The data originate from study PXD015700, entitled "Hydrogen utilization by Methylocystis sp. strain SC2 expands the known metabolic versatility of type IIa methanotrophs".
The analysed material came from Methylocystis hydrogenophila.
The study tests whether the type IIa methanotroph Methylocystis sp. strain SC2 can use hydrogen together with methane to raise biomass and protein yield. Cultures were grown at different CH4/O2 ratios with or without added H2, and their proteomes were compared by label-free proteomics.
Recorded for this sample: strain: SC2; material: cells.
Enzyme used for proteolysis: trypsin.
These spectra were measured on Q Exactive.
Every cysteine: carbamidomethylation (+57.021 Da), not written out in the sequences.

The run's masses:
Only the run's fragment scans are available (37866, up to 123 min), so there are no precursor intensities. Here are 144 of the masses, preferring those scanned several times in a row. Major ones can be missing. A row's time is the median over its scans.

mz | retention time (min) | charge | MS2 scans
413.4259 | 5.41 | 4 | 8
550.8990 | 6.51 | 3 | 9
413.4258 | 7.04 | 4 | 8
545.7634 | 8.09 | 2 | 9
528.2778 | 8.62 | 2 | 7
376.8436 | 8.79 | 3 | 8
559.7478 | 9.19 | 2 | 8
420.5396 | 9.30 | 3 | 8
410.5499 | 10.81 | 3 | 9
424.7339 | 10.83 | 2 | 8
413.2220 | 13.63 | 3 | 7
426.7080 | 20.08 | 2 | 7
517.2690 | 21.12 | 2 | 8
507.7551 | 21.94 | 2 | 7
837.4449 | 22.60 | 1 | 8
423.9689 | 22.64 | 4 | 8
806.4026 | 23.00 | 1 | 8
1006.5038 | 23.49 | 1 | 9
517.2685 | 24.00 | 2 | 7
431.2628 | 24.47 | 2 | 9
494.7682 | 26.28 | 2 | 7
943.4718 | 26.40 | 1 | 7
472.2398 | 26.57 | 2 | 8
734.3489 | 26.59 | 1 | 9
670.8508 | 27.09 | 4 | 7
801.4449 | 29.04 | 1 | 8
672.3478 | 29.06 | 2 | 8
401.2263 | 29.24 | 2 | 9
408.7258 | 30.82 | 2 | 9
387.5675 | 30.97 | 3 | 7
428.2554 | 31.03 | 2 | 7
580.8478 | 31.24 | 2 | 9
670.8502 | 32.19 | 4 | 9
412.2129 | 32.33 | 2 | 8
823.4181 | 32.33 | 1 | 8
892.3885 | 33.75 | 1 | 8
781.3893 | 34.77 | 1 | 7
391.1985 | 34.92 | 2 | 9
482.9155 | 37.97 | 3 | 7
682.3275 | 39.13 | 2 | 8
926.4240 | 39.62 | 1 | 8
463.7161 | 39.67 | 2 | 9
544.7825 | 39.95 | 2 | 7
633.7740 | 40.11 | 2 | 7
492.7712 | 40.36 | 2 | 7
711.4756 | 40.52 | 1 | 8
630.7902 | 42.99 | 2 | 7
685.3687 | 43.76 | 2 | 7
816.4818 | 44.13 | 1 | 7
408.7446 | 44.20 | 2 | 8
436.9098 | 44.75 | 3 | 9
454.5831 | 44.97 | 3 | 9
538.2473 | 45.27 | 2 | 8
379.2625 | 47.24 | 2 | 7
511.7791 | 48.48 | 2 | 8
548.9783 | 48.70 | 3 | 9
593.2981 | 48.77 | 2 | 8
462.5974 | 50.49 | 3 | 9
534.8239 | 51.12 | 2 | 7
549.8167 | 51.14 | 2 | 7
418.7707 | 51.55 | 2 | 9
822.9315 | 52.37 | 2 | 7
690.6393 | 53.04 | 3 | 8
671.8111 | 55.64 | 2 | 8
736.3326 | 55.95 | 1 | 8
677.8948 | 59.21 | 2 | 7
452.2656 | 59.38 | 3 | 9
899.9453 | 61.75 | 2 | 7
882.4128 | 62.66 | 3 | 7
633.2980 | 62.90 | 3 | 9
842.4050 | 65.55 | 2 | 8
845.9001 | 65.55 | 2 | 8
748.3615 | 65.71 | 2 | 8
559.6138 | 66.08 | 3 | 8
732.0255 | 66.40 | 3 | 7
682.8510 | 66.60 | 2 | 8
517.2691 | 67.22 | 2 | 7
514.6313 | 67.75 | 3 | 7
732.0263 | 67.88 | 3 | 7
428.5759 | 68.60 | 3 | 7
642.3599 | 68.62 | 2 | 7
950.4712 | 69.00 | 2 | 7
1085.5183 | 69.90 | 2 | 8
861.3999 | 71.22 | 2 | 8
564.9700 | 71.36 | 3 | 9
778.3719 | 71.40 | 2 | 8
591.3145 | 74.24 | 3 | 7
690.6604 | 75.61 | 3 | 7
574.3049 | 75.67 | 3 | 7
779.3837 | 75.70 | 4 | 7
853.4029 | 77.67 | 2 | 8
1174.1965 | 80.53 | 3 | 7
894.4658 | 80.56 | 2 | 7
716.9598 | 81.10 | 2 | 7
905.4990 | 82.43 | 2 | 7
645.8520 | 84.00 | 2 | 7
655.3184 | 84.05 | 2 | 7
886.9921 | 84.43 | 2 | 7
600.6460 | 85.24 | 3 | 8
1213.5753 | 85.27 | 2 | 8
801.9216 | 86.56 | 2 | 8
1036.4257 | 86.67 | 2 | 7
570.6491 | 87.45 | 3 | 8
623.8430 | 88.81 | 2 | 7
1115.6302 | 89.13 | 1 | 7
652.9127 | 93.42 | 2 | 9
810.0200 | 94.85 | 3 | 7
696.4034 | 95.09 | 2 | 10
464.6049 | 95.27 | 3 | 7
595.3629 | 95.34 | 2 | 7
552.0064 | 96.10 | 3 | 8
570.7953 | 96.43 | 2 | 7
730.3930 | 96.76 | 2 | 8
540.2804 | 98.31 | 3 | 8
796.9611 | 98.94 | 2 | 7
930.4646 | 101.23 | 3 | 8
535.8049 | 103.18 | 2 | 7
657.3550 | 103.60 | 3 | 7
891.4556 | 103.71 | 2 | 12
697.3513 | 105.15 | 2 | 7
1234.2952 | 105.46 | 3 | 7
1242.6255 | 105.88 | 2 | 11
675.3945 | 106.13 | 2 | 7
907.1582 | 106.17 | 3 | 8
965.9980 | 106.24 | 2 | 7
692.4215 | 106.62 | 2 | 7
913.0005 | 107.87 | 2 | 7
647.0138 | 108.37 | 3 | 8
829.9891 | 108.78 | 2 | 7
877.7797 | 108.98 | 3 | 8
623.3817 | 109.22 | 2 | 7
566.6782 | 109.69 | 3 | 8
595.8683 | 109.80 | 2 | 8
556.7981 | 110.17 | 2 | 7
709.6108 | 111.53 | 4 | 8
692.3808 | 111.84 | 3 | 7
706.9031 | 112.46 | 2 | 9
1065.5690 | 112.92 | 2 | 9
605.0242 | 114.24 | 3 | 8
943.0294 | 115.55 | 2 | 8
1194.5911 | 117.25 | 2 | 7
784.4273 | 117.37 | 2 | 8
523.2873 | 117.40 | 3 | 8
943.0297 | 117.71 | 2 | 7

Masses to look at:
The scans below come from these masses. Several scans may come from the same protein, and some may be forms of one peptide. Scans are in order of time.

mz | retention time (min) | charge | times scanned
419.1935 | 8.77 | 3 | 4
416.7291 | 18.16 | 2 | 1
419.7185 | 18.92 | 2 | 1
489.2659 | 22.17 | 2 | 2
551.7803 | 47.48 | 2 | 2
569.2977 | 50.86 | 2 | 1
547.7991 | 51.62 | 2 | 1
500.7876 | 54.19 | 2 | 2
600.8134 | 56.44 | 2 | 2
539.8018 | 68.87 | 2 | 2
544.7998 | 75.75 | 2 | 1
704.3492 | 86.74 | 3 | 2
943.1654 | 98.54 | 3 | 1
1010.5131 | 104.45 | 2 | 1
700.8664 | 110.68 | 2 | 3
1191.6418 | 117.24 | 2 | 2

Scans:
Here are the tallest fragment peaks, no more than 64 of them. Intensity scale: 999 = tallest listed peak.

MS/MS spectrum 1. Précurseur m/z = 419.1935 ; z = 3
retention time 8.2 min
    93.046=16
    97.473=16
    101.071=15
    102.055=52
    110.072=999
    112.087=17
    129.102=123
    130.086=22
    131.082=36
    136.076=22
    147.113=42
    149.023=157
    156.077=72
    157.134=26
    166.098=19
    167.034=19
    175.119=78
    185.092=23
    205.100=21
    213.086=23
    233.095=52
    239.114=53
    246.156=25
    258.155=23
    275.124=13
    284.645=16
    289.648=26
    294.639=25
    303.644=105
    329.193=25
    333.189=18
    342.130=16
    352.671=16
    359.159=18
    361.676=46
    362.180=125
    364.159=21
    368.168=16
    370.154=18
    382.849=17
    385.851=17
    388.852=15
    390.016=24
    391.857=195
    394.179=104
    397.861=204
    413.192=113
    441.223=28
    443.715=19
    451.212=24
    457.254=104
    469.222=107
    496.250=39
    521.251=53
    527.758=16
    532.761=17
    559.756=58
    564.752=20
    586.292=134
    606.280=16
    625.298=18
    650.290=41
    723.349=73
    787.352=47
Proposed sequence: HTMVHEQM[Oxidation]AR, probability 99%
Fragment annotation:
    93.046=16 unknown
    97.473=16 unknown
    101.071=15 imm. Q
    102.055=52 imm. E
    110.072=999 imm. H
    112.087=17 imm. R-NH3
    129.102=123 unknown
    130.086=22 unknown
    131.082=36 unknown
    136.076=22 unknown
    147.113=42 unknown
    149.023=157 unknown
    156.077=72 unknown
    157.134=26 unknown
    166.098=19 unknown
    167.034=19 unknown
    175.119=78 y1+
    185.092=23 unknown
    205.100=21 int(TM-CO)
    213.086=23 unknown
    233.095=52 int(TM)
    239.114=53 b2+
    246.156=25 y2+
    258.155=23 unknown
    275.124=13 unknown
    284.645=16 unknown
    289.648=26 unknown
    294.639=25 b5-H2O++
    303.644=105 b5++
    329.193=25 y3-CH4SO+
    333.189=18 unknown
    342.130=16 unknown
    352.671=16 unknown
    359.159=18 b6-H2O++
    361.676=46 unknown
    362.180=125 y6-CH4SO++
    364.159=21 unknown
    368.168=16 b6++
    370.154=18 b3+
    382.849=17 unknown
    385.851=17 unknown
    388.852=15 unknown
    390.016=24 unknown
    391.857=195 unknown
    394.179=104 y6++
    397.861=204 p-CH4SO+++
    413.192=113 p-H2O+++
    441.223=28 unknown
    443.715=19 y7++
    451.212=24 b4-H2O+
    457.254=104 y4-CH4SO+
    469.222=107 b4+
    496.250=39 unknown
    521.251=53 y4+
    527.758=16 y9-CH4SO++
    532.761=17 unknown
    559.756=58 y9++
    564.752=20 unknown
    586.292=134 y5-CH4SO+
    606.280=16 b5+
    625.298=18 unknown
    650.290=41 y5+
    723.349=73 y6-CH4SO+
    787.352=47 y6+

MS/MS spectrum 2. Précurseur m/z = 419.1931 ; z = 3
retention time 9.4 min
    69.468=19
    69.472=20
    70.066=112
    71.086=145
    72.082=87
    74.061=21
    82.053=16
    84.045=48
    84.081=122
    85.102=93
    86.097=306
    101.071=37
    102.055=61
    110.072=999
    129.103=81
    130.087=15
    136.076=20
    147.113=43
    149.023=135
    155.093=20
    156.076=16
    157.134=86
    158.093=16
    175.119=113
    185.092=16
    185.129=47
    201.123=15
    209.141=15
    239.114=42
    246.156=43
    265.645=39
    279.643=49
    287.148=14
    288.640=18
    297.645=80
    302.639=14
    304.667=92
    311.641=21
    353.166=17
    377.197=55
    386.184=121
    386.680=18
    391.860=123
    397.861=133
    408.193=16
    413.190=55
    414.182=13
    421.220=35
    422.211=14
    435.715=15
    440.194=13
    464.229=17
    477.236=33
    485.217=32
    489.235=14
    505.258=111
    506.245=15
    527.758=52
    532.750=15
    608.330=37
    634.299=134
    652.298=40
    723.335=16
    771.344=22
Same precursor as scan 1. A modification may sit on another residue here, which would move the fragments between the two sites. Recurring here: scan 1's b2+, y1+ and y2+.
Proposed sequence: HTM[Oxidation]VHEQMAR, probability 99%
Fragment annotation:
    69.468=19 unknown
    69.472=20 unknown
    70.066=112 unknown
    71.086=145 unknown
    72.082=87 imm. V
    74.061=21 imm. T
    82.053=16 unknown
    84.045=48 imm. E-H2O
    84.081=122 unknown
    85.102=93 unknown
    86.097=306 unknown
    101.071=37 imm. Q
    102.055=61 imm. E
    110.072=999 imm. H
    129.103=81 unknown
    130.087=15 unknown
    136.076=20 unknown
    147.113=43 unknown
    149.023=135 unknown
    155.093=20 unknown
    156.076=16 unknown
    157.134=86 unknown
    158.093=16 y1-NH3+
    175.119=113 y1+
    185.092=16 unknown
    185.129=47 unknown
    201.123=15 unknown
    209.141=15 unknown
    239.114=42 b2+
    246.156=43 y2+
    265.645=39 unknown
    279.643=49 unknown
    287.148=14 unknown
    288.640=18 unknown
    297.645=80 unknown
    302.639=14 b5-H2O++
    304.667=92 unknown
    311.641=21 b5++
    353.166=17 unknown
    377.197=55 y3+
    386.184=121 y6++
    386.680=18 unknown
    391.860=123 unknown
    397.861=133 p-CH4SO+++
    408.193=16 unknown
    413.190=55 p-H2O+++
    414.182=13 unknown
    421.220=35 b4-CH4SO+
    422.211=14 unknown
    435.715=15 y7++
    440.194=13 b7++
    464.229=17 unknown
    477.236=33 unknown
    485.217=32 b4+
    489.235=14 unknown
    505.258=111 y4+
    506.245=15 unknown
    527.758=52 unknown
    532.750=15 unknown
    608.330=37 unknown
    634.299=134 y5+
    652.298=40 unknown
    723.335=16 unknown
    771.344=22 unknown

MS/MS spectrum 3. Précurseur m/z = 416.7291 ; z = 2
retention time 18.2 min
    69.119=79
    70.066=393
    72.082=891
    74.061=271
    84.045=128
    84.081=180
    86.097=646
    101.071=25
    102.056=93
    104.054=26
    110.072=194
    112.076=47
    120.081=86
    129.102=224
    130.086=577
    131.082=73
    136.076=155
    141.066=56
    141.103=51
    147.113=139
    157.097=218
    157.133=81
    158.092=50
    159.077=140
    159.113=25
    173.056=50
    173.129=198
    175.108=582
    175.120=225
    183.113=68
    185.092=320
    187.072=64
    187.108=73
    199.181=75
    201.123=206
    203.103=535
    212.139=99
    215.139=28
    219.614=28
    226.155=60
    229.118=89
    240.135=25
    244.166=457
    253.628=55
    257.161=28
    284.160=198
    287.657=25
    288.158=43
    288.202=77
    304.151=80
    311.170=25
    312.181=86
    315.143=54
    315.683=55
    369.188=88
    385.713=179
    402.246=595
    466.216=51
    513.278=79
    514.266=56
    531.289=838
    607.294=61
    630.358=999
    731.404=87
Proposed sequence: TTVEGAVR, probability 99%
Fragment annotation:
    69.119=79 unknown
    70.066=393 unknown
    72.082=891 imm. V
    74.061=271 a1+
    84.045=128 imm. E-H2O
    84.081=180 unknown
    86.097=646 unknown
    101.071=25 unknown
    102.056=93 imm. E
    104.054=26 unknown
    110.072=194 unknown
    112.076=47 unknown
    120.081=86 unknown
    129.102=224 unknown
    130.086=577 unknown
    131.082=73 unknown
    136.076=155 unknown
    141.066=56 unknown
    141.103=51 unknown
    147.113=139 unknown
    157.097=218 unknown
    157.133=81 unknown
    158.092=50 y1-NH3+
    159.077=140 int(EG-CO)
    159.113=25 unknown
    173.056=50 unknown
    173.129=198 int(TV-CO)
    175.108=582 a2+
    175.120=225 y1+
    183.113=68 int(TV-H2O)
    185.092=320 b2-H2O+
    187.072=64 int(EG)
    187.108=73 unknown
    199.181=75 unknown
    201.123=206 int(TV)
    203.103=535 b2+
    212.139=99 unknown
    215.139=28 unknown
    219.614=28 unknown
    226.155=60 unknown
    229.118=89 int(VE)
    240.135=25 unknown
    244.166=457 unknown
    253.628=55 unknown
    257.161=28 y2-NH3+
    284.160=198 b3-H2O+
    287.657=25 unknown
    288.158=43 unknown
    288.202=77 unknown
    304.151=80 unknown
    311.170=25 unknown
    312.181=86 unknown
    315.143=54 unknown
    315.683=55 y6++
    369.188=88 unknown
    385.713=179 unknown
    402.246=595 y4+
    466.216=51 unknown
    513.278=79 y5-H2O+
    514.266=56 y5-NH3+
    531.289=838 y5+
    607.294=61 unknown
    630.358=999 y6+
    731.404=87 y7+

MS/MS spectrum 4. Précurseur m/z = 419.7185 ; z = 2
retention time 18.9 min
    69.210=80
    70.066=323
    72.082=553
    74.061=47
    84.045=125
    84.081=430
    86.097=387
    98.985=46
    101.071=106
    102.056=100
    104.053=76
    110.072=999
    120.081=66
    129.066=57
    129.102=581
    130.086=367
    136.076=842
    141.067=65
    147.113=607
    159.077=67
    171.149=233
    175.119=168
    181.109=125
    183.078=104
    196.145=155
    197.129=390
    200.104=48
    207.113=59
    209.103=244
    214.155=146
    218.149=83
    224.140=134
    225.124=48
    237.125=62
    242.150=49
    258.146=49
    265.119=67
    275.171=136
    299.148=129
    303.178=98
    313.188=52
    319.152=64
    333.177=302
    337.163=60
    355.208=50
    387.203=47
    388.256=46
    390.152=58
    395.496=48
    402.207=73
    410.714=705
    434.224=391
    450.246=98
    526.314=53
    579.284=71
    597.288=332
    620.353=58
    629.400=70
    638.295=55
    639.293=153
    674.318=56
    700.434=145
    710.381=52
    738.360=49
Proposed sequence: QLYTGEK, probability 99%
Fragment annotation:
    69.210=80 unknown
    70.066=323 unknown
    72.082=553 unknown
    74.061=47 imm. T
    84.045=125 imm. E-H2O
    84.081=430 imm. K-NH3
    86.097=387 imm. L/I
    98.985=46 unknown
    101.071=106 a1+
    102.056=100 imm. E
    104.053=76 unknown
    110.072=999 unknown
    120.081=66 unknown
    129.066=57 unknown
    129.102=581 y1-H2O+
    130.086=367 y1-NH3+
    136.076=842 imm. Y
    141.067=65 int(TG-H2O)
    147.113=607 y1+
    159.077=67 int(TG)
    171.149=233 unknown
    175.119=168 unknown
    181.109=125 unknown
    183.078=104 unknown
    196.145=155 unknown
    197.129=390 unknown
    200.104=48 unknown
    207.113=59 unknown
    209.103=244 y4-NH3++
    214.155=146 a2+
    218.149=83 unknown
    224.140=134 b2-H2O+
    225.124=48 b2-NH3+
    237.125=62 int(YT-CO)
    242.150=49 b2+
    258.146=49 y2-H2O+
    265.119=67 int(YT)
    275.171=136 unknown
    299.148=129 y5++
    303.178=98 unknown
    313.188=52 unknown
    319.152=64 unknown
    333.177=302 y3+
    337.163=60 unknown
    355.208=50 unknown
    387.203=47 b3-H2O+
    388.256=46 unknown
    390.152=58 unknown
    395.496=48 unknown
    402.207=73 unknown
    410.714=705 p-H2O++
    434.224=391 y4+
    450.246=98 unknown
    526.314=53 unknown
    579.284=71 unknown
    597.288=332 y5+
    620.353=58 unknown
    629.400=70 unknown
    638.295=55 unknown
    639.293=153 unknown
    674.318=56 b6-H2O+
    700.434=145 unknown
    710.381=52 unknown
    738.360=49 unknown
Apparently also in the isolation window: HAQILGAK (2+, m/z 419.25): y2+ = 218.149, y3+ = 275.171, b3+ = 337.163, y4+ = 388.256, b4+ = 450.246, b6+ = 620.353, y6+ = 629.400, y7+ = 700.434

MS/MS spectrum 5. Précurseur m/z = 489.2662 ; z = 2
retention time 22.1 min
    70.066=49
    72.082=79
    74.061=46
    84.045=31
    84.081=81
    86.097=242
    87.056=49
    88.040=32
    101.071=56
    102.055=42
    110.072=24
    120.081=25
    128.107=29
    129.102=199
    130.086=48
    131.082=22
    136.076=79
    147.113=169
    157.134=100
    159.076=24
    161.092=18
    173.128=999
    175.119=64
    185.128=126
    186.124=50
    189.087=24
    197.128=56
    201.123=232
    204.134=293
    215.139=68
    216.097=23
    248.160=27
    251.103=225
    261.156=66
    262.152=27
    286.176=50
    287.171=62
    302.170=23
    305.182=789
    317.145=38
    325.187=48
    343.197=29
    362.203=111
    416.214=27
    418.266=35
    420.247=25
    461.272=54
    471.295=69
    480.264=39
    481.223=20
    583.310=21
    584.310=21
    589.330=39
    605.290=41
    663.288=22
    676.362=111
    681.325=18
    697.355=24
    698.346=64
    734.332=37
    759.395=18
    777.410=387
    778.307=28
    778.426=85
Proposed sequence: SITSQVTNK, probability 99%
Fragment annotation:
    70.066=49 unknown
    72.082=79 imm. V
    74.061=46 imm. T
    84.045=31 imm. Q-NH3
    84.081=81 imm. K-NH3
    86.097=242 imm. L/I
    87.056=49 imm. N
    88.040=32 unknown
    101.071=56 imm. Q
    102.055=42 unknown
    110.072=24 unknown
    120.081=25 unknown
    128.107=29 unknown
    129.102=199 y1-H2O+
    130.086=48 y1-NH3+
    131.082=22 unknown
    136.076=79 unknown
    147.113=169 y1+
    157.134=100 unknown
    159.076=24 unknown
    161.092=18 int(TS-CO)
    173.128=999 a2+
    175.119=64 unknown
    185.128=126 unknown
    186.124=50 unknown
    189.087=24 int(TS)
    197.128=56 int(IT-H2O)
    201.123=232 b2+
    204.134=293 unknown
    215.139=68 int(IT)
    216.097=23 int(SQ)
    248.160=27 unknown
    251.103=225 unknown
    261.156=66 y2+
    262.152=27 unknown
    286.176=50 unknown
    287.171=62 unknown
    302.170=23 b3+
    305.182=789 unknown
    317.145=38 int(TSQ)
    325.187=48 unknown
    343.197=29 unknown
    362.203=111 y3+
    416.214=27 int(TSQV)
    418.266=35 unknown
    420.247=25 unknown
    461.272=54 y4+
    471.295=69 unknown
    480.264=39 p-H2O++
    481.223=20 unknown
    583.310=21 unknown
    584.310=21 unknown
    589.330=39 y5+
    605.290=41 unknown
    663.288=22 unknown
    676.362=111 y6+
    681.325=18 unknown
    697.355=24 unknown
    698.346=64 unknown
    734.332=37 unknown
    759.395=18 y7-H2O+
    777.410=387 y7+
    778.307=28 unknown
    778.426=85 unknown

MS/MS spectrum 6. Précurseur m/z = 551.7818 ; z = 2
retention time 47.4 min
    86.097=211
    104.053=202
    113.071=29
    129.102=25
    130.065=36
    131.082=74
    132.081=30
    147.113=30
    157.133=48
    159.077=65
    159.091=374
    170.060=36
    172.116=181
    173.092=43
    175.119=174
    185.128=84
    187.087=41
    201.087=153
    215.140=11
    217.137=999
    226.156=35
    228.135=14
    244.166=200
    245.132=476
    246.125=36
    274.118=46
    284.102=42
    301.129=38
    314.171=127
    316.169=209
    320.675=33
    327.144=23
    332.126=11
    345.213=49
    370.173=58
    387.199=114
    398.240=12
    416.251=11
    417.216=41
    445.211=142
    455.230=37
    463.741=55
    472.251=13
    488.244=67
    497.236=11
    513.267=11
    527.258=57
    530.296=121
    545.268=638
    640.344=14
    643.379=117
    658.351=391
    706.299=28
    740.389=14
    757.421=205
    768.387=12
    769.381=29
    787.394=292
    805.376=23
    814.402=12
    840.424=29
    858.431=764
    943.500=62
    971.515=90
Proposed sequence: MLAEIGTPDR, probability 99%
Fragment annotation:
    86.097=211 imm. L/I
    104.053=202 imm. M
    113.071=29 unknown
    129.102=25 unknown
    130.065=36 unknown
    131.082=74 int(GT-CO)
    132.081=30 unknown
    147.113=30 unknown
    157.133=48 int(LA-CO)
    159.077=65 int(GT)
    159.091=374 unknown
    170.060=36 unknown
    172.116=181 unknown
    173.092=43 int(AE-CO)
    175.119=174 y1+
    185.128=84 int(LA)
    187.087=41 unknown
    201.087=153 int(AE)
    215.140=11 unknown
    217.137=999 a2+
    226.156=35 unknown
    228.135=14 unknown
    244.166=200 unknown
    245.132=476 b2+
    246.125=36 unknown
    274.118=46 unknown
    284.102=42 unknown
    301.129=38 unknown
    314.171=127 int(LAE)
    316.169=209 b3+
    320.675=33 y6-H2O++
    327.144=23 unknown
    332.126=11 unknown
    345.213=49 unknown
    370.173=58 y3-NH3+
    387.199=114 y3+
    398.240=12 unknown
    416.251=11 unknown
    417.216=41 a4+
    445.211=142 b4+
    455.230=37 unknown
    463.741=55 unknown
    472.251=13 unknown
    488.244=67 y4+
    497.236=11 unknown
    513.267=11 unknown
    527.258=57 y5-H2O+
    530.296=121 unknown
    545.268=638 y5+
    640.344=14 y6-H2O+
    643.379=117 unknown
    658.351=391 y6+
    706.299=28 unknown
    740.389=14 unknown
    757.421=205 unknown
    768.387=12 unknown
    769.381=29 y7-H2O+
    787.394=292 y7+
    805.376=23 unknown
    814.402=12 unknown
    840.424=29 y8-H2O+
    858.431=764 y8+
    943.500=62 unknown
    971.515=90 y9+

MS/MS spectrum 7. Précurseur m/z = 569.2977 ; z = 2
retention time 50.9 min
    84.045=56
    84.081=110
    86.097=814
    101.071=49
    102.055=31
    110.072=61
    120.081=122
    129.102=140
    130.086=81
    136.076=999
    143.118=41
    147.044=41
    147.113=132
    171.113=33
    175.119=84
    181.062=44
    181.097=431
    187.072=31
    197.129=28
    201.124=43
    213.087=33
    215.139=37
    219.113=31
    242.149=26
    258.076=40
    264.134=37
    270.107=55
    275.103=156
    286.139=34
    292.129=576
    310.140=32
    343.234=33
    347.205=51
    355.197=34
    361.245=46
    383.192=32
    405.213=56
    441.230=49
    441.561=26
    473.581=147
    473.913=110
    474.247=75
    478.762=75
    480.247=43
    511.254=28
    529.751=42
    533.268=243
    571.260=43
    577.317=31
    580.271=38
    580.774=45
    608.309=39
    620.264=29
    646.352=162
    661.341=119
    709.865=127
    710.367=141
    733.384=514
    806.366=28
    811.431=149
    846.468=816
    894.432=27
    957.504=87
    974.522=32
Proposed sequence: YQLSLGETAR, probability 99%
Fragment annotation:
    84.045=56 imm. E-H2O
    84.081=110 unknown
    86.097=814 imm. L/I
    101.071=49 imm. Q
    102.055=31 imm. E
    110.072=61 unknown
    120.081=122 unknown
    129.102=140 unknown
    130.086=81 unknown
    136.076=999 imm. Y
    143.118=41 int(LG-CO)
    147.044=41 unknown
    147.113=132 unknown
    171.113=33 int(LG)
    175.119=84 y1+
    181.062=44 unknown
    181.097=431 unknown
    187.072=31 int(GE)
    197.129=28 unknown
    201.124=43 int(LS)
    213.087=33 unknown
    215.139=37 unknown
    219.113=31 unknown
    242.149=26 int(QL)
    258.076=40 unknown
    264.134=37 a2+
    270.107=55 unknown
    275.103=156 b2-NH3+
    286.139=34 unknown
    292.129=576 b2+
    310.140=32 unknown
    343.234=33 unknown
    347.205=51 y3+
    355.197=34 unknown
    361.245=46 unknown
    383.192=32 unknown
    405.213=56 b3+
    441.230=49 unknown
    441.561=26 unknown
    473.581=147 unknown
    473.913=110 unknown
    474.247=75 unknown
    478.762=75 y9-H2O++
    480.247=43 unknown
    511.254=28 unknown
    529.751=42 unknown
    533.268=243 y5+
    571.260=43 unknown
    577.317=31 unknown
    580.271=38 unknown
    580.774=45 unknown
    608.309=39 unknown
    620.264=29 unknown
    646.352=162 y6+
    661.341=119 unknown
    709.865=127 unknown
    710.367=141 unknown
    733.384=514 y7+
    806.366=28 unknown
    811.431=149 unknown
    846.468=816 y8+
    894.432=27 unknown
    957.504=87 y9-NH3+
    974.522=32 y9+

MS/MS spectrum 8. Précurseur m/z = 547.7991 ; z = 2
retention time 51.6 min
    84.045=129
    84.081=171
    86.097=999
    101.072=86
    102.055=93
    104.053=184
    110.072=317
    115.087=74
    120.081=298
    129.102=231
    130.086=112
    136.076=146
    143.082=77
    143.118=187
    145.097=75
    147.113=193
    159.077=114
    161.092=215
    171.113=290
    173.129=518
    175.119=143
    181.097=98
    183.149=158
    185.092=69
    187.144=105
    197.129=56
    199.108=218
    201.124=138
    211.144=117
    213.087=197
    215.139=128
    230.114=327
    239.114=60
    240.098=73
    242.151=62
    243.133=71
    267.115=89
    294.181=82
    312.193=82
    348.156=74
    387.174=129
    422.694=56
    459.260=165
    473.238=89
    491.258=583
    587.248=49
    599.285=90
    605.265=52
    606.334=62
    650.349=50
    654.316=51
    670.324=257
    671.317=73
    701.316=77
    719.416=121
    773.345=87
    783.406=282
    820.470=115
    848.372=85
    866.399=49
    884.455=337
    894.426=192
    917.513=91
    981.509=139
Proposed sequence: IPTLAAM[Oxidation]AYK, probability 99%
Fragment annotation:
    84.045=129 unknown
    84.081=171 imm. K-NH3
    86.097=999 imm. L/I
    101.072=86 unknown
    102.055=93 unknown
    104.053=184 imm. M
    110.072=317 unknown
    115.087=74 unknown
    120.081=298 unknown
    129.102=231 y1-H2O+
    130.086=112 y1-NH3+
    136.076=146 imm. Y
    143.082=77 unknown
    143.118=187 unknown
    145.097=75 unknown
    147.113=193 y1+
    159.077=114 unknown
    161.092=215 unknown
    171.113=290 unknown
    173.129=518 unknown
    175.119=143 unknown
    181.097=98 unknown
    183.149=158 a2+
    185.092=69 unknown
    187.144=105 unknown
    197.129=56 unknown
    199.108=218 unknown
    201.124=138 unknown
    211.144=117 b2+
    213.087=197 unknown
    215.139=128 unknown
    230.114=327 unknown
    239.114=60 unknown
    240.098=73 unknown
    242.151=62 unknown
    243.133=71 unknown
    267.115=89 unknown
    294.181=82 b3-H2O+
    312.193=82 b3+
    348.156=74 unknown
    387.174=129 unknown
    422.694=56 unknown
    459.260=165 y9-CH4SO++
    473.238=89 unknown
    491.258=583 y9++
    587.248=49 unknown
    599.285=90 y5+
    605.265=52 unknown
    606.334=62 unknown
    650.349=50 unknown
    654.316=51 unknown
    670.324=257 y6+
    671.317=73 unknown
    701.316=77 unknown
    719.416=121 unknown
    773.345=87 unknown
    783.406=282 y7+
    820.470=115 unknown
    848.372=85 unknown
    866.399=49 unknown
    884.455=337 y8+
    894.426=192 unknown
    917.513=91 y9-CH4SO+
    981.509=139 y9+

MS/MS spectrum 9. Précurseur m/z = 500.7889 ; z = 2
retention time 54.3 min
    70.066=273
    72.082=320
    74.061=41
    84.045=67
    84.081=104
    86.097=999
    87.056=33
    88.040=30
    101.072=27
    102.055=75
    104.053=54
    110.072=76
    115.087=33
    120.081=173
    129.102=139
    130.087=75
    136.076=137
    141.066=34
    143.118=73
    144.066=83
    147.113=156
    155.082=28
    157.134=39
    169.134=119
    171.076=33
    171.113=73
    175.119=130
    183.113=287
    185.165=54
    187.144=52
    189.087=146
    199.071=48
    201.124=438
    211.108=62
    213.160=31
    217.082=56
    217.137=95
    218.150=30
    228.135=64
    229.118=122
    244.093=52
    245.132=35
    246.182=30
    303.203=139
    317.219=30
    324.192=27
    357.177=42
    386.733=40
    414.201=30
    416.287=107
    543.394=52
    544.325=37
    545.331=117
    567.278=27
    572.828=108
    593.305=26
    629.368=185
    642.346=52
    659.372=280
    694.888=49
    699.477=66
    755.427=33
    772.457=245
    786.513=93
Proposed sequence: EVLNELGVK, probability 99%
Fragment annotation:
    70.066=273 unknown
    72.082=320 imm. V
    74.061=41 unknown
    84.045=67 imm. E-H2O
    84.081=104 imm. K-NH3
    86.097=999 imm. L/I
    87.056=33 imm. N
    88.040=30 unknown
    101.072=27 unknown
    102.055=75 a1+
    104.053=54 unknown
    110.072=76 unknown
    115.087=33 unknown
    120.081=173 unknown
    129.102=139 y1-H2O+
    130.087=75 y1-NH3+
    136.076=137 unknown
    141.066=34 unknown
    143.118=73 int(LG-CO)
    144.066=83 unknown
    147.113=156 y1+
    155.082=28 unknown
    157.134=39 unknown
    169.134=119 unknown
    171.076=33 unknown
    171.113=73 int(LG)
    175.119=130 unknown
    183.113=287 unknown
    185.165=54 int(VL-CO)
    187.144=52 unknown
    189.087=146 unknown
    199.071=48 unknown
    201.124=438 a2+
    211.108=62 b2-H2O+
    213.160=31 int(VL)
    217.082=56 unknown
    217.137=95 unknown
    218.150=30 unknown
    228.135=64 int(LN)
    229.118=122 b2+
    244.093=52 int(NE)
    245.132=35 unknown
    246.182=30 y2+
    303.203=139 y3+
    317.219=30 unknown
    324.192=27 b3-H2O+
    357.177=42 int(LNE)
    386.733=40 y7++
    414.201=30 int(NELG)
    416.287=107 y4+
    543.394=52 unknown
    544.325=37 unknown
    545.331=117 y5+
    567.278=27 b5-H2O+
    572.828=108 unknown
    593.305=26 unknown
    629.368=185 unknown
    642.346=52 y6-NH3+
    659.372=280 y6+
    694.888=49 unknown
    699.477=66 unknown
    755.427=33 y7-NH3+
    772.457=245 y7+
    786.513=93 unknown

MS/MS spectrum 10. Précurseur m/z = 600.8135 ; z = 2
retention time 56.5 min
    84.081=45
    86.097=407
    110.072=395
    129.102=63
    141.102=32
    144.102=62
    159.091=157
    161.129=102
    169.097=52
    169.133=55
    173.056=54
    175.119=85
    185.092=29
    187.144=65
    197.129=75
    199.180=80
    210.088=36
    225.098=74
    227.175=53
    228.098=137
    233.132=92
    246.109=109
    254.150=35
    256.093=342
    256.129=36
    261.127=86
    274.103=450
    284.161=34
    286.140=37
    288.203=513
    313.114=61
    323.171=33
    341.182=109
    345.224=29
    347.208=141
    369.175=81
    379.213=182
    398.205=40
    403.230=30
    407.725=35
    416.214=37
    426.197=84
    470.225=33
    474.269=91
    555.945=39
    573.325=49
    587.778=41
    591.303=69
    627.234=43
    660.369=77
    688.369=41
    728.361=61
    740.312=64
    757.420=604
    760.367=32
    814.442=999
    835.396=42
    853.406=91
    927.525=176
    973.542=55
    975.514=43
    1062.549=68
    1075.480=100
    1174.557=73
Proposed sequence: DGTLGPSVADIR, probability 99%
Fragment annotation:
    84.081=45 unknown
    86.097=407 imm. L/I
    110.072=395 unknown
    129.102=63 unknown
    141.102=32 unknown
    144.102=62 unknown
    159.091=157 unknown
    161.129=102 unknown
    169.097=52 unknown
    169.133=55 unknown
    173.056=54 b2+
    175.119=85 y1+
    185.092=29 int(PS)
    187.144=65 unknown
    197.129=75 unknown
    199.180=80 unknown
    210.088=36 unknown
    225.098=74 unknown
    227.175=53 unknown
    228.098=137 unknown
    233.132=92 unknown
    246.109=109 a3+
    254.150=35 unknown
    256.093=342 b3-H2O+
    256.129=36 unknown
    261.127=86 unknown
    274.103=450 b3+
    284.161=34 int(PSV)
    286.140=37 int(VAD)
    288.203=513 y2+
    313.114=61 unknown
    323.171=33 unknown
    341.182=109 int(GPSV)
    345.224=29 unknown
    347.208=141 unknown
    369.175=81 b4-H2O+
    379.213=182 y7++
    398.205=40 unknown
    403.230=30 y3+
    407.725=35 y8++
    416.214=37 unknown
    426.197=84 b5-H2O+
    470.225=33 int(PSVAD)
    474.269=91 y4+
    555.945=39 unknown
    573.325=49 unknown
    587.778=41 unknown
    591.303=69 unknown
    627.234=43 unknown
    660.369=77 y6+
    688.369=41 unknown
    728.361=61 unknown
    740.312=64 unknown
    757.420=604 y7+
    760.367=32 unknown
    814.442=999 y8+
    835.396=42 unknown
    853.406=91 unknown
    927.525=176 y9+
    973.542=55 unknown
    975.514=43 unknown
    1062.549=68 unknown
    1075.480=100 unknown
    1174.557=73 unknown

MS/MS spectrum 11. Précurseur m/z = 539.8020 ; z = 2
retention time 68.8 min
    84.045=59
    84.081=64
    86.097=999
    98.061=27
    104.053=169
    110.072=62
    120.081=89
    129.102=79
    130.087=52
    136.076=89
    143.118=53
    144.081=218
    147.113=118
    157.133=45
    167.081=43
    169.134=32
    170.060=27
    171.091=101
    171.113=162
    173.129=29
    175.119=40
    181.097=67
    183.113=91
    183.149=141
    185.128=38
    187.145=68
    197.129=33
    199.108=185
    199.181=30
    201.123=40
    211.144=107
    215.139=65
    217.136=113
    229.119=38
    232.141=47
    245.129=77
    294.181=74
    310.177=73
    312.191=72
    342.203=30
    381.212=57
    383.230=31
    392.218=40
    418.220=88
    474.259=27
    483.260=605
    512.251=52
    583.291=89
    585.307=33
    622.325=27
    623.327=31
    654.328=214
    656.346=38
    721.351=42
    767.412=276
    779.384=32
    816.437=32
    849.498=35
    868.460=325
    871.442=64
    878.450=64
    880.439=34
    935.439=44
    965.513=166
Against scan 8, this peptide measures about 15.99 Da lighter. The peaks in common include that scan's b2+, b3+ and y1+. Shifted by that mass: scan 8's y5+ to 583.291, y6+ to 654.328, y7+ to 767.412, y8+ to 868.460, y9+ to 965.513.
Proposed sequence: IPTLAAMAYK, probability 99%
Fragment annotation:
    84.045=59 unknown
    84.081=64 imm. K-NH3
    86.097=999 imm. L/I
    98.061=27 unknown
    104.053=169 imm. M
    110.072=62 unknown
    120.081=89 unknown
    129.102=79 y1-H2O+
    130.087=52 y1-NH3+
    136.076=89 imm. Y
    143.118=53 unknown
    144.081=218 unknown
    147.113=118 y1+
    157.133=45 int(LA-CO)
    167.081=43 unknown
    169.134=32 unknown
    170.060=27 unknown
    171.091=101 unknown
    171.113=162 int(PT-CO)
    173.129=29 unknown
    175.119=40 unknown
    181.097=67 int(PT-H2O)
    183.113=91 unknown
    183.149=141 a2+
    185.128=38 int(LA)
    187.145=68 int(TL-CO)
    197.129=33 int(TL-H2O)
    199.108=185 int(PT)
    199.181=30 unknown
    201.123=40 unknown
    211.144=107 b2+
    215.139=65 int(TL)
    217.136=113 unknown
    229.119=38 unknown
    232.141=47 unknown
    245.129=77 unknown
    294.181=74 b3-H2O+
    310.177=73 y2+
    312.191=72 b3+
    342.203=30 unknown
    381.212=57 y3+
    383.230=31 int(PTLA)
    392.218=40 unknown
    418.220=88 unknown
    474.259=27 y9-H2O++
    483.260=605 y9++
    512.251=52 y4+
    583.291=89 y5+
    585.307=33 int(PTLAAM)
    622.325=27 unknown
    623.327=31 unknown
    654.328=214 y6+
    656.346=38 unknown
    721.351=42 unknown
    767.412=276 y7+
    779.384=32 unknown
    816.437=32 unknown
    849.498=35 unknown
    868.460=325 y8+
    871.442=64 unknown
    878.450=64 unknown
    880.439=34 unknown
    935.439=44 unknown
    965.513=166 y9+

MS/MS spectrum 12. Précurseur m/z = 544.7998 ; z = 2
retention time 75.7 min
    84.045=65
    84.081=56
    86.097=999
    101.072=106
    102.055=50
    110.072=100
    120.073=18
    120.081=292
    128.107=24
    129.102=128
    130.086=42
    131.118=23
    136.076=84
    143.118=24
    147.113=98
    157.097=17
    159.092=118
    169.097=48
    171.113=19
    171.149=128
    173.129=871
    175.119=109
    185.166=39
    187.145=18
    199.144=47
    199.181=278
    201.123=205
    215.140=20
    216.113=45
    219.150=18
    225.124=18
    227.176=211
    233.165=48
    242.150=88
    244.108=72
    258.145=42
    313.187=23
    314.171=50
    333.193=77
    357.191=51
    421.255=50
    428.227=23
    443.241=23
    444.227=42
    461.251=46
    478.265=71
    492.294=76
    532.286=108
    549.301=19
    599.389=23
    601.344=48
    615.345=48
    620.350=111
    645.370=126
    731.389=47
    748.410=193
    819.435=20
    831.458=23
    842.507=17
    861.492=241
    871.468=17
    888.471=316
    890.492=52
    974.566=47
Proposed sequence: TVGWIAQWK, probability 99%
Fragment annotation:
    84.045=65 imm. Q-NH3
    84.081=56 imm. K-NH3
    86.097=999 imm. L/I
    101.072=106 imm. Q
    102.055=50 unknown
    110.072=100 unknown
    120.073=18 unknown
    120.081=292 unknown
    128.107=24 unknown
    129.102=128 y1-H2O+
    130.086=42 y1-NH3+
    131.118=23 unknown
    136.076=84 unknown
    143.118=24 unknown
    147.113=98 y1+
    157.097=17 int(VG)
    159.092=118 imm. W
    169.097=48 unknown
    171.113=19 unknown
    171.149=128 unknown
    173.129=871 a2+
    175.119=109 unknown
    185.166=39 unknown
    187.145=18 unknown
    199.144=47 unknown
    199.181=278 unknown
    201.123=205 b2+
    215.140=20 unknown
    216.113=45 int(GW-CO)
    219.150=18 unknown
    225.124=18 unknown
    227.176=211 unknown
    233.165=48 unknown
    242.150=88 unknown
    244.108=72 int(GW)
    258.145=42 b3+
    313.187=23 int(IAQ)
    314.171=50 unknown
    333.193=77 y2+
    357.191=51 int(GWI)
    421.255=50 unknown
    428.227=23 int(GWIA)
    443.241=23 y3-H2O+
    444.227=42 b4+
    461.251=46 y3+
    478.265=71 unknown
    492.294=76 unknown
    532.286=108 y4+
    549.301=19 unknown
    599.389=23 unknown
    601.344=48 unknown
    615.345=48 unknown
    620.350=111 unknown
    645.370=126 y5+
    731.389=47 unknown
    748.410=193 unknown
    819.435=20 unknown
    831.458=23 y6+
    842.507=17 unknown
    861.492=241 unknown
    871.468=17 unknown
    888.471=316 y7+
    890.492=52 unknown
    974.566=47 unknown
Apparently also in the isolation window: ILIQQGLFR (2+, m/z 544.33): y1+ = 175.119, b2+ = 227.176, y4+ = 492.294, y5+ = 620.350, y6+ = 748.410, y7+ = 861.492

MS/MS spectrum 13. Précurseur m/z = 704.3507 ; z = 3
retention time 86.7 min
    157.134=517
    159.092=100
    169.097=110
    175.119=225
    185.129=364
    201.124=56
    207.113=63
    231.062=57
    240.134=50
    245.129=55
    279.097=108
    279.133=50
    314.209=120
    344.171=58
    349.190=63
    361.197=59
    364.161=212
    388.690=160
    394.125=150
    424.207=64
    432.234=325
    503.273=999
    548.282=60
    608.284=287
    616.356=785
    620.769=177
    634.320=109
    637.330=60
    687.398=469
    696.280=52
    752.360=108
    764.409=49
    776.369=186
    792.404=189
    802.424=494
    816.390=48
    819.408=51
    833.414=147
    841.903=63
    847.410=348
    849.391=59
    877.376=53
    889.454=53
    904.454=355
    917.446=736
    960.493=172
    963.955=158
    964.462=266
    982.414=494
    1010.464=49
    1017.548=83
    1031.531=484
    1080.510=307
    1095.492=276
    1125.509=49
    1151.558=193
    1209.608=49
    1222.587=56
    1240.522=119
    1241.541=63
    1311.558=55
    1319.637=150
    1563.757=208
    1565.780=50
Proposed sequence: LAPEHPFPAAYDDALAAWR, probability 99%
Fragment annotation:
    157.134=517 a2+
    159.092=100 imm. W
    169.097=110 int(AP)
    175.119=225 y1+
    185.129=364 b2+
    201.124=56 unknown
    207.113=63 unknown
    231.062=57 int(DD)
    240.134=50 int(PAA)
    245.129=55 int(PF)
    279.097=108 int(YD)
    279.133=50 unknown
    314.209=120 unknown
    344.171=58 y2-NH3+
    349.190=63 unknown
    361.197=59 y2+
    364.161=212 int(PEH)
    388.690=160 unknown
    394.125=150 int(YDD)
    424.207=64 unknown
    432.234=325 y3+
    503.273=999 y4+
    548.282=60 b5+
    608.284=287 int(PEHPF)
    616.356=785 y5+
    620.769=177 unknown
    634.320=109 unknown
    637.330=60 unknown
    687.398=469 y6+
    696.280=52 unknown
    752.360=108 unknown
    764.409=49 a7+
    776.369=186 unknown
    792.404=189 b7+
    802.424=494 y7+
    816.390=48 unknown
    819.408=51 unknown
    833.414=147 unknown
    841.903=63 y15-H2O++
    847.410=348 unknown
    849.391=59 unknown
    877.376=53 unknown
    889.454=53 b8+
    904.454=355 unknown
    917.446=736 y8+
    960.493=172 b9+
    963.955=158 y17++
    964.462=266 y17++ isotope
    982.414=494 unknown
    1010.464=49 unknown
    1017.548=83 unknown
    1031.531=484 b10+
    1080.510=307 y9+
    1095.492=276 unknown
    1125.509=49 unknown
    1151.558=193 unknown
    1209.608=49 unknown
    1222.587=56 y11+
    1240.522=119 unknown
    1241.541=63 unknown
    1311.558=55 unknown
    1319.637=150 y12+
    1563.757=208 y14+
    1565.780=50 unknown

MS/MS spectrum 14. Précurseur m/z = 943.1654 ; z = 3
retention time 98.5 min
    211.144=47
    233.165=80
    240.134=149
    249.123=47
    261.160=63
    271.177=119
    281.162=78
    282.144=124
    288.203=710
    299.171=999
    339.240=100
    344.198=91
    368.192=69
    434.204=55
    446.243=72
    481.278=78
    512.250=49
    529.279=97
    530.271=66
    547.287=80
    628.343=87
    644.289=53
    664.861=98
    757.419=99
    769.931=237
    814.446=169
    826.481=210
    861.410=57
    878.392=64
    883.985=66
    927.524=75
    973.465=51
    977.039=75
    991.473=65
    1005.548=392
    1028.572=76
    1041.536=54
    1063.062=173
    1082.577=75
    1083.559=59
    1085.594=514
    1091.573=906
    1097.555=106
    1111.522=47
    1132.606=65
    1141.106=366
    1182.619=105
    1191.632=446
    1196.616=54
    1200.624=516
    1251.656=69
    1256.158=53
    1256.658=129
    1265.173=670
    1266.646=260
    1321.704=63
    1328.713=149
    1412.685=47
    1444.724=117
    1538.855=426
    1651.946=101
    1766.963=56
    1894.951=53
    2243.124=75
Relative to scan 10, the neutral mass is about 1626.86 Da heavier. Recurring here: that scan's y2+, y7+, y8+ and y9+.
Proposed sequence: NAIFTVGDGSVDLPIKDGTLGPSVADIR, probability 99%
Fragment annotation:
    211.144=47 int(LP)
    233.165=80 int(IF-CO)
    240.134=149 unknown
    249.123=47 int(FT)
    261.160=63 int(IF)
    271.177=119 a3+
    281.162=78 b3-H2O+
    282.144=124 b3-NH3+
    288.203=710 y2+
    299.171=999 b3+
    339.240=100 int(PIK)
    344.198=91 unknown
    368.192=69 unknown
    434.204=55 unknown
    446.243=72 b4+
    481.278=78 unknown
    512.250=49 unknown
    529.279=97 b5-H2O+
    530.271=66 unknown
    547.287=80 b5+
    628.343=87 b6-H2O+
    644.289=53 unknown
    664.861=98 y13++
    757.419=99 y7+
    769.931=237 y15++
    814.446=169 y8+
    826.481=210 y16++
    861.410=57 unknown
    878.392=64 unknown
    883.985=66 y17++
    927.524=75 y9+
    973.465=51 unknown
    977.039=75 y19++
    991.473=65 unknown
    1005.548=392 y20++
    1028.572=76 y10+
    1041.536=54 unknown
    1063.062=173 y21++
    1082.577=75 y22-H2O++
    1083.559=59 unknown
    1085.594=514 y11+
    1091.573=906 y22++
    1097.555=106 unknown
    1111.522=47 unknown
    1132.606=65 unknown
    1141.106=366 y23++
    1182.619=105 y12-H2O+
    1191.632=446 y24++
    1196.616=54 unknown
    1200.624=516 y12+
    1251.656=69 unknown
    1256.158=53 y25-H2O++
    1256.658=129 y25-NH3++
    1265.173=670 y25++
    1266.646=260 unknown
    1321.704=63 y26++
    1328.713=149 y13+
    1412.685=47 unknown
    1444.724=117 unknown
    1538.855=426 y15+
    1651.946=101 y16+
    1766.963=56 y17+
    1894.951=53 unknown
    2243.124=75 unknown

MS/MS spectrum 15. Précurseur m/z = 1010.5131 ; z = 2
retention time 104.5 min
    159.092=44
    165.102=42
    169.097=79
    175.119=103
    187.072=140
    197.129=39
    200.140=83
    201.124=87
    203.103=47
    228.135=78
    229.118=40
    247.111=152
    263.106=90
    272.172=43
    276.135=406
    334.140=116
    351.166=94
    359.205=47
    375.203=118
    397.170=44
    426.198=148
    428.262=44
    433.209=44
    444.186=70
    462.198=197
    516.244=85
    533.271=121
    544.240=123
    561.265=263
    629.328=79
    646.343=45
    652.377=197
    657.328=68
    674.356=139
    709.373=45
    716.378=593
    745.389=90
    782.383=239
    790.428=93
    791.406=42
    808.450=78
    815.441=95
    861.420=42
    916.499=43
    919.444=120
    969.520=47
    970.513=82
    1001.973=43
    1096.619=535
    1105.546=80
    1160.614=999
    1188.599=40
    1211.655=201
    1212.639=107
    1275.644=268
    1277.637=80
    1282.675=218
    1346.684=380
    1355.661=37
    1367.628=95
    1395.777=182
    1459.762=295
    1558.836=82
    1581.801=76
Proposed sequence: no peptide assigned

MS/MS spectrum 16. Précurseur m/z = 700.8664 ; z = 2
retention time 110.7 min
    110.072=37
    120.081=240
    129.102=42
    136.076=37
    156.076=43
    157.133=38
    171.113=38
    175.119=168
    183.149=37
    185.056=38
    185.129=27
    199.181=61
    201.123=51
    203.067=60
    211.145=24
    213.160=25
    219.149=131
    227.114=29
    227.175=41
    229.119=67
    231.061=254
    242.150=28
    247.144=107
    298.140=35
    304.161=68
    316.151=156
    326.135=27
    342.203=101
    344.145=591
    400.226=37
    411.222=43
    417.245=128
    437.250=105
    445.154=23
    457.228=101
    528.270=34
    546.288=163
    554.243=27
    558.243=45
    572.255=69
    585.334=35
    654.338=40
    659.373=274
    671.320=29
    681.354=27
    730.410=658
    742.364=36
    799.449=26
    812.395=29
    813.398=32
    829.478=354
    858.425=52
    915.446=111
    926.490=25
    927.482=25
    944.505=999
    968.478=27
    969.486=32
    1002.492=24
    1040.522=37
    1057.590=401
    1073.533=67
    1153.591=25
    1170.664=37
Proposed sequence: DDLLDVALELER, probability 99%
Fragment annotation:
    110.072=37 unknown
    120.081=240 unknown
    129.102=42 unknown
    136.076=37 unknown
    156.076=43 unknown
    157.133=38 int(AL-CO)
    171.113=38 int(VA)
    175.119=168 y1+
    183.149=37 unknown
    185.056=38 unknown
    185.129=27 int(AL)
    199.181=61 int(LL-CO)
    201.123=51 int(DL-CO)
    203.067=60 a2+
    211.145=24 unknown
    213.160=25 unknown
    219.149=131 unknown
    227.114=29 unknown
    227.175=41 int(LL)
    229.119=67 int(DL)
    231.061=254 b2+
    242.150=28 unknown
    247.144=107 unknown
    298.140=35 unknown
    304.161=68 y2+
    316.151=156 a3+
    326.135=27 b3-H2O+
    342.203=101 int(DLL)
    344.145=591 b3+
    400.226=37 unknown
    411.222=43 unknown
    417.245=128 y3+
    437.250=105 unknown
    445.154=23 unknown
    457.228=101 b4+
    528.270=34 unknown
    546.288=163 y4+
    554.243=27 b5-H2O+
    558.243=45 unknown
    572.255=69 b5+
    585.334=35 unknown
    654.338=40 unknown
    659.373=274 y5+
    671.320=29 b6+
    681.354=27 unknown
    730.410=658 y6+
    742.364=36 b7+
    799.449=26 unknown
    812.395=29 unknown
    813.398=32 unknown
    829.478=354 y7+
    858.425=52 unknown
    915.446=111 unknown
    926.490=25 y8-H2O+
    927.482=25 y8-NH3+
    944.505=999 y8+
    968.478=27 unknown
    969.486=32 unknown
    1002.492=24 unknown
    1040.522=37 unknown
    1057.590=401 y9+
    1073.533=67 unknown
    1153.591=25 unknown
    1170.664=37 y10+

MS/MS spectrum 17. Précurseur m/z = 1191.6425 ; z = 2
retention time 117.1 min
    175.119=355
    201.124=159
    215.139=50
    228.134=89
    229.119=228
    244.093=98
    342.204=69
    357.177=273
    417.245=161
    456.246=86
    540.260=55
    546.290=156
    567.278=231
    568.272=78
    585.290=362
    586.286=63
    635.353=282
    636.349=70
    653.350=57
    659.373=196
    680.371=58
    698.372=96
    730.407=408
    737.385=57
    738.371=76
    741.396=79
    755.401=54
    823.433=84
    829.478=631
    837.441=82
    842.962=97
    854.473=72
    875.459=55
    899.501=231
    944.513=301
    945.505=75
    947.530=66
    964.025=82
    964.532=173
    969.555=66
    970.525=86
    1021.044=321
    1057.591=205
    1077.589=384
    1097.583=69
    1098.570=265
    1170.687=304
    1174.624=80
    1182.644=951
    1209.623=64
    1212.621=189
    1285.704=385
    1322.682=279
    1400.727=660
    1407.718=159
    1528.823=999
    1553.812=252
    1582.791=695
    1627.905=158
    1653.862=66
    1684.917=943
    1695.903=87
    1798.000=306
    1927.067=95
Relative to scan 16, the neutral mass is about 981.55 Da heavier. Shared peaks include that scan's y3+, y4+, y5+, y6+, y7+, y8+, y9+ and y10+. Shifted by that mass: that scan's b2+ to 1212.621 (b11+ here), b5+ to 1553.812 (b14+ here), y2+ to 1285.704 (y11+ here).
Proposed sequence: EVLNELGVKDDLLDVALELER, probability 99%
Fragment annotation:
    175.119=355 y1+
    201.124=159 a2+
    215.139=50 unknown
    228.134=89 int(LN)
    229.119=228 b2+
    244.093=98 int(NE)
    342.204=69 b3+
    357.177=273 int(LNE)
    417.245=161 y3+
    456.246=86 b4+
    540.260=55 unknown
    546.290=156 y4+
    567.278=231 b5-H2O+
    568.272=78 unknown
    585.290=362 b5+
    586.286=63 unknown
    635.353=282 unknown
    636.349=70 unknown
    653.350=57 unknown
    659.373=196 y5+
    680.371=58 b6-H2O+
    698.372=96 b6+
    730.407=408 y6+
    737.385=57 b7-H2O+
    738.371=76 b7-NH3+
    741.396=79 unknown
    755.401=54 b7+
    823.433=84 unknown
    829.478=631 y7+
    837.441=82 b8-NH3+
    842.962=97 y15++
    854.473=72 b8+
    875.459=55 unknown
    899.501=231 y16++
    944.513=301 y8+
    945.505=75 unknown
    947.530=66 unknown
    964.025=82 y17++
    964.532=173 y17++ isotope
    969.555=66 unknown
    970.525=86 unknown
    1021.044=321 y18++
    1057.591=205 y9+
    1077.589=384 y19++
    1097.583=69 b10+
    1098.570=265 unknown
    1170.687=304 y10+
    1174.624=80 unknown
    1182.644=951 p-H2O++
    1209.623=64 unknown
    1212.621=189 b11+
    1285.704=385 y11+
    1322.682=279 unknown
    1400.727=660 y12+
    1407.718=159 unknown
    1528.823=999 y13+
    1553.812=252 b14+
    1582.791=695 unknown
    1627.905=158 y14+
    1653.862=66 unknown
    1684.917=943 y15+
    1695.903=87 unknown
    1798.000=306 y16+
    1927.067=95 y17+

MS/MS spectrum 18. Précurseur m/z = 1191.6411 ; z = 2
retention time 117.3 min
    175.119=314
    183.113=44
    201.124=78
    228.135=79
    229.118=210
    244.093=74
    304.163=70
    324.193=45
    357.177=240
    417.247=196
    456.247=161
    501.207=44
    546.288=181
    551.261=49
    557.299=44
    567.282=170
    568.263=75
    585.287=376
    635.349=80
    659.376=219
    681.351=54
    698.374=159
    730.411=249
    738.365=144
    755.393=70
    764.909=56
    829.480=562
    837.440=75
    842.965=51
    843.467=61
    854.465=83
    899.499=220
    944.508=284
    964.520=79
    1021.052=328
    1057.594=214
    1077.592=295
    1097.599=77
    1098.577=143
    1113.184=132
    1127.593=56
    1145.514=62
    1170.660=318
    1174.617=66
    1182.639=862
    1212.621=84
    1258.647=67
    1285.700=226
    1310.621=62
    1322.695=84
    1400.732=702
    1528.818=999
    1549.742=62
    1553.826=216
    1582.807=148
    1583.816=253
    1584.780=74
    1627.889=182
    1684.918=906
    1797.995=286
The same precursor as scan 17 and at about the same time. The peaks in common include scan 17's y13+, y14+, y15+, y15++, y16+, y16++, y18++ and y19++.
Proposed sequence: EVLNELGVKDDLLDVALELER, probability 99%
Fragment annotation:
    175.119=314 y1+
    183.113=44 unknown
    201.124=78 a2+
    228.135=79 int(LN)
    229.118=210 b2+
    244.093=74 int(NE)
    304.163=70 y2+
    324.193=45 b3-H2O+
    357.177=240 int(LNE)
    417.247=196 y3+
    456.247=161 b4+
    501.207=44 unknown
    546.288=181 y4+
    551.261=49 unknown
    557.299=44 unknown
    567.282=170 b5-H2O+
    568.263=75 b5-NH3+
    585.287=376 b5+
    635.349=80 unknown
    659.376=219 y5+
    681.351=54 b6-NH3+
    698.374=159 b6+
    730.411=249 y6+
    738.365=144 b7-NH3+
    755.393=70 b7+
    764.909=56 y13++
    829.480=562 y7+
    837.440=75 b8-NH3+
    842.965=51 y15++
    843.467=61 y15++ isotope
    854.465=83 b8+
    899.499=220 y16++
    944.508=284 y8+
    964.520=79 unknown
    1021.052=328 y18++
    1057.594=214 y9+
    1077.592=295 y19++
    1097.599=77 b10+
    1098.577=143 unknown
    1113.184=132 unknown
    1127.593=56 unknown
    1145.514=62 unknown
    1170.660=318 y10+
    1174.617=66 unknown
    1182.639=862 p-H2O++
    1212.621=84 b11+
    1258.647=67 unknown
    1285.700=226 y11+
    1310.621=62 unknown
    1322.695=84 unknown
    1400.732=702 y12+
    1528.818=999 y13+
    1549.742=62 unknown
    1553.826=216 b14+
    1582.807=148 unknown
    1583.816=253 unknown
    1584.780=74 unknown
    1627.889=182 y14+
    1684.918=906 y15+
    1797.995=286 y16+

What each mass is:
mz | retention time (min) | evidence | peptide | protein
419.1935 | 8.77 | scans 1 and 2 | HTMVHEQM[Oxidation]AR | Citrate synthase (A0A3G8M712)
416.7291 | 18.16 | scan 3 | TTVEGAVR | DUF883 family protein (A0ABX6EFW9)
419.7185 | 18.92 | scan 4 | QLYTGEK | Citrate synthase (A0A3G8M712)
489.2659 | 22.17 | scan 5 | SITSQVTNK | DUF883 family protein (A0ABX6EFW9)
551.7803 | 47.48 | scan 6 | MLAEIGTPDR | Citrate synthase (A0A3G8M712)
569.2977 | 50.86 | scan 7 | YQLSLGETAR | Uncharacterized protein (A0A3G8M1D3)
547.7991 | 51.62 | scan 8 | IPTLAAM[Oxidation]AYK | Citrate synthase (A0A3G8M712)
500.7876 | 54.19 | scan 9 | EVLNELGVK | Citrate synthase (A0A3G8M712)
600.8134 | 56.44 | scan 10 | DGTLGPSVADIR | Citrate synthase (A0A3G8M712)
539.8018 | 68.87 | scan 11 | IPTLAAMAYK | Citrate synthase (A0A3G8M712)
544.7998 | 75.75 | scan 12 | TVGWIAQWK | Citrate synthase (A0A3G8M712)
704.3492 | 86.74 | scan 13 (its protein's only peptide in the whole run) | LAPEHPFPAAYDDALAAWR | Alpha/beta hydrolase (A0ABX6EMM1) (rests on one peptide)
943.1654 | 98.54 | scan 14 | NAIFTVGDGSVDLPIKDGTLGPSVADIR | Citrate synthase (A0A3G8M712)
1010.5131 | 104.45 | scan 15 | unknown | -
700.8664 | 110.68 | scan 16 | DDLLDVALELER | Citrate synthase (A0A3G8M712)
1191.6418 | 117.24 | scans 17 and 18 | EVLNELGVKDDLLDVALELER | Citrate synthase (A0A3G8M712)

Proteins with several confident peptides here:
- Scans 1, 2, 4, 6, 8, 9, 10, 11, 12, 14, 16, 17 and 18: 10 peptides of Citrate synthase (EHO51_07570, A0A3G8M712, Methylocystis rosea). These scans cover residues 5-32, 111-120, 169-178, 275-284, 325-345, 389-397 and 412-418 of its 428 residues.
- Scans 3 and 5: 2 peptides of DUF883 family protein (F7D13_05465, A0ABX6EFW9, Methylocystis rosea). These scans cover residues 2-10 and 74-81 of its 106 residues.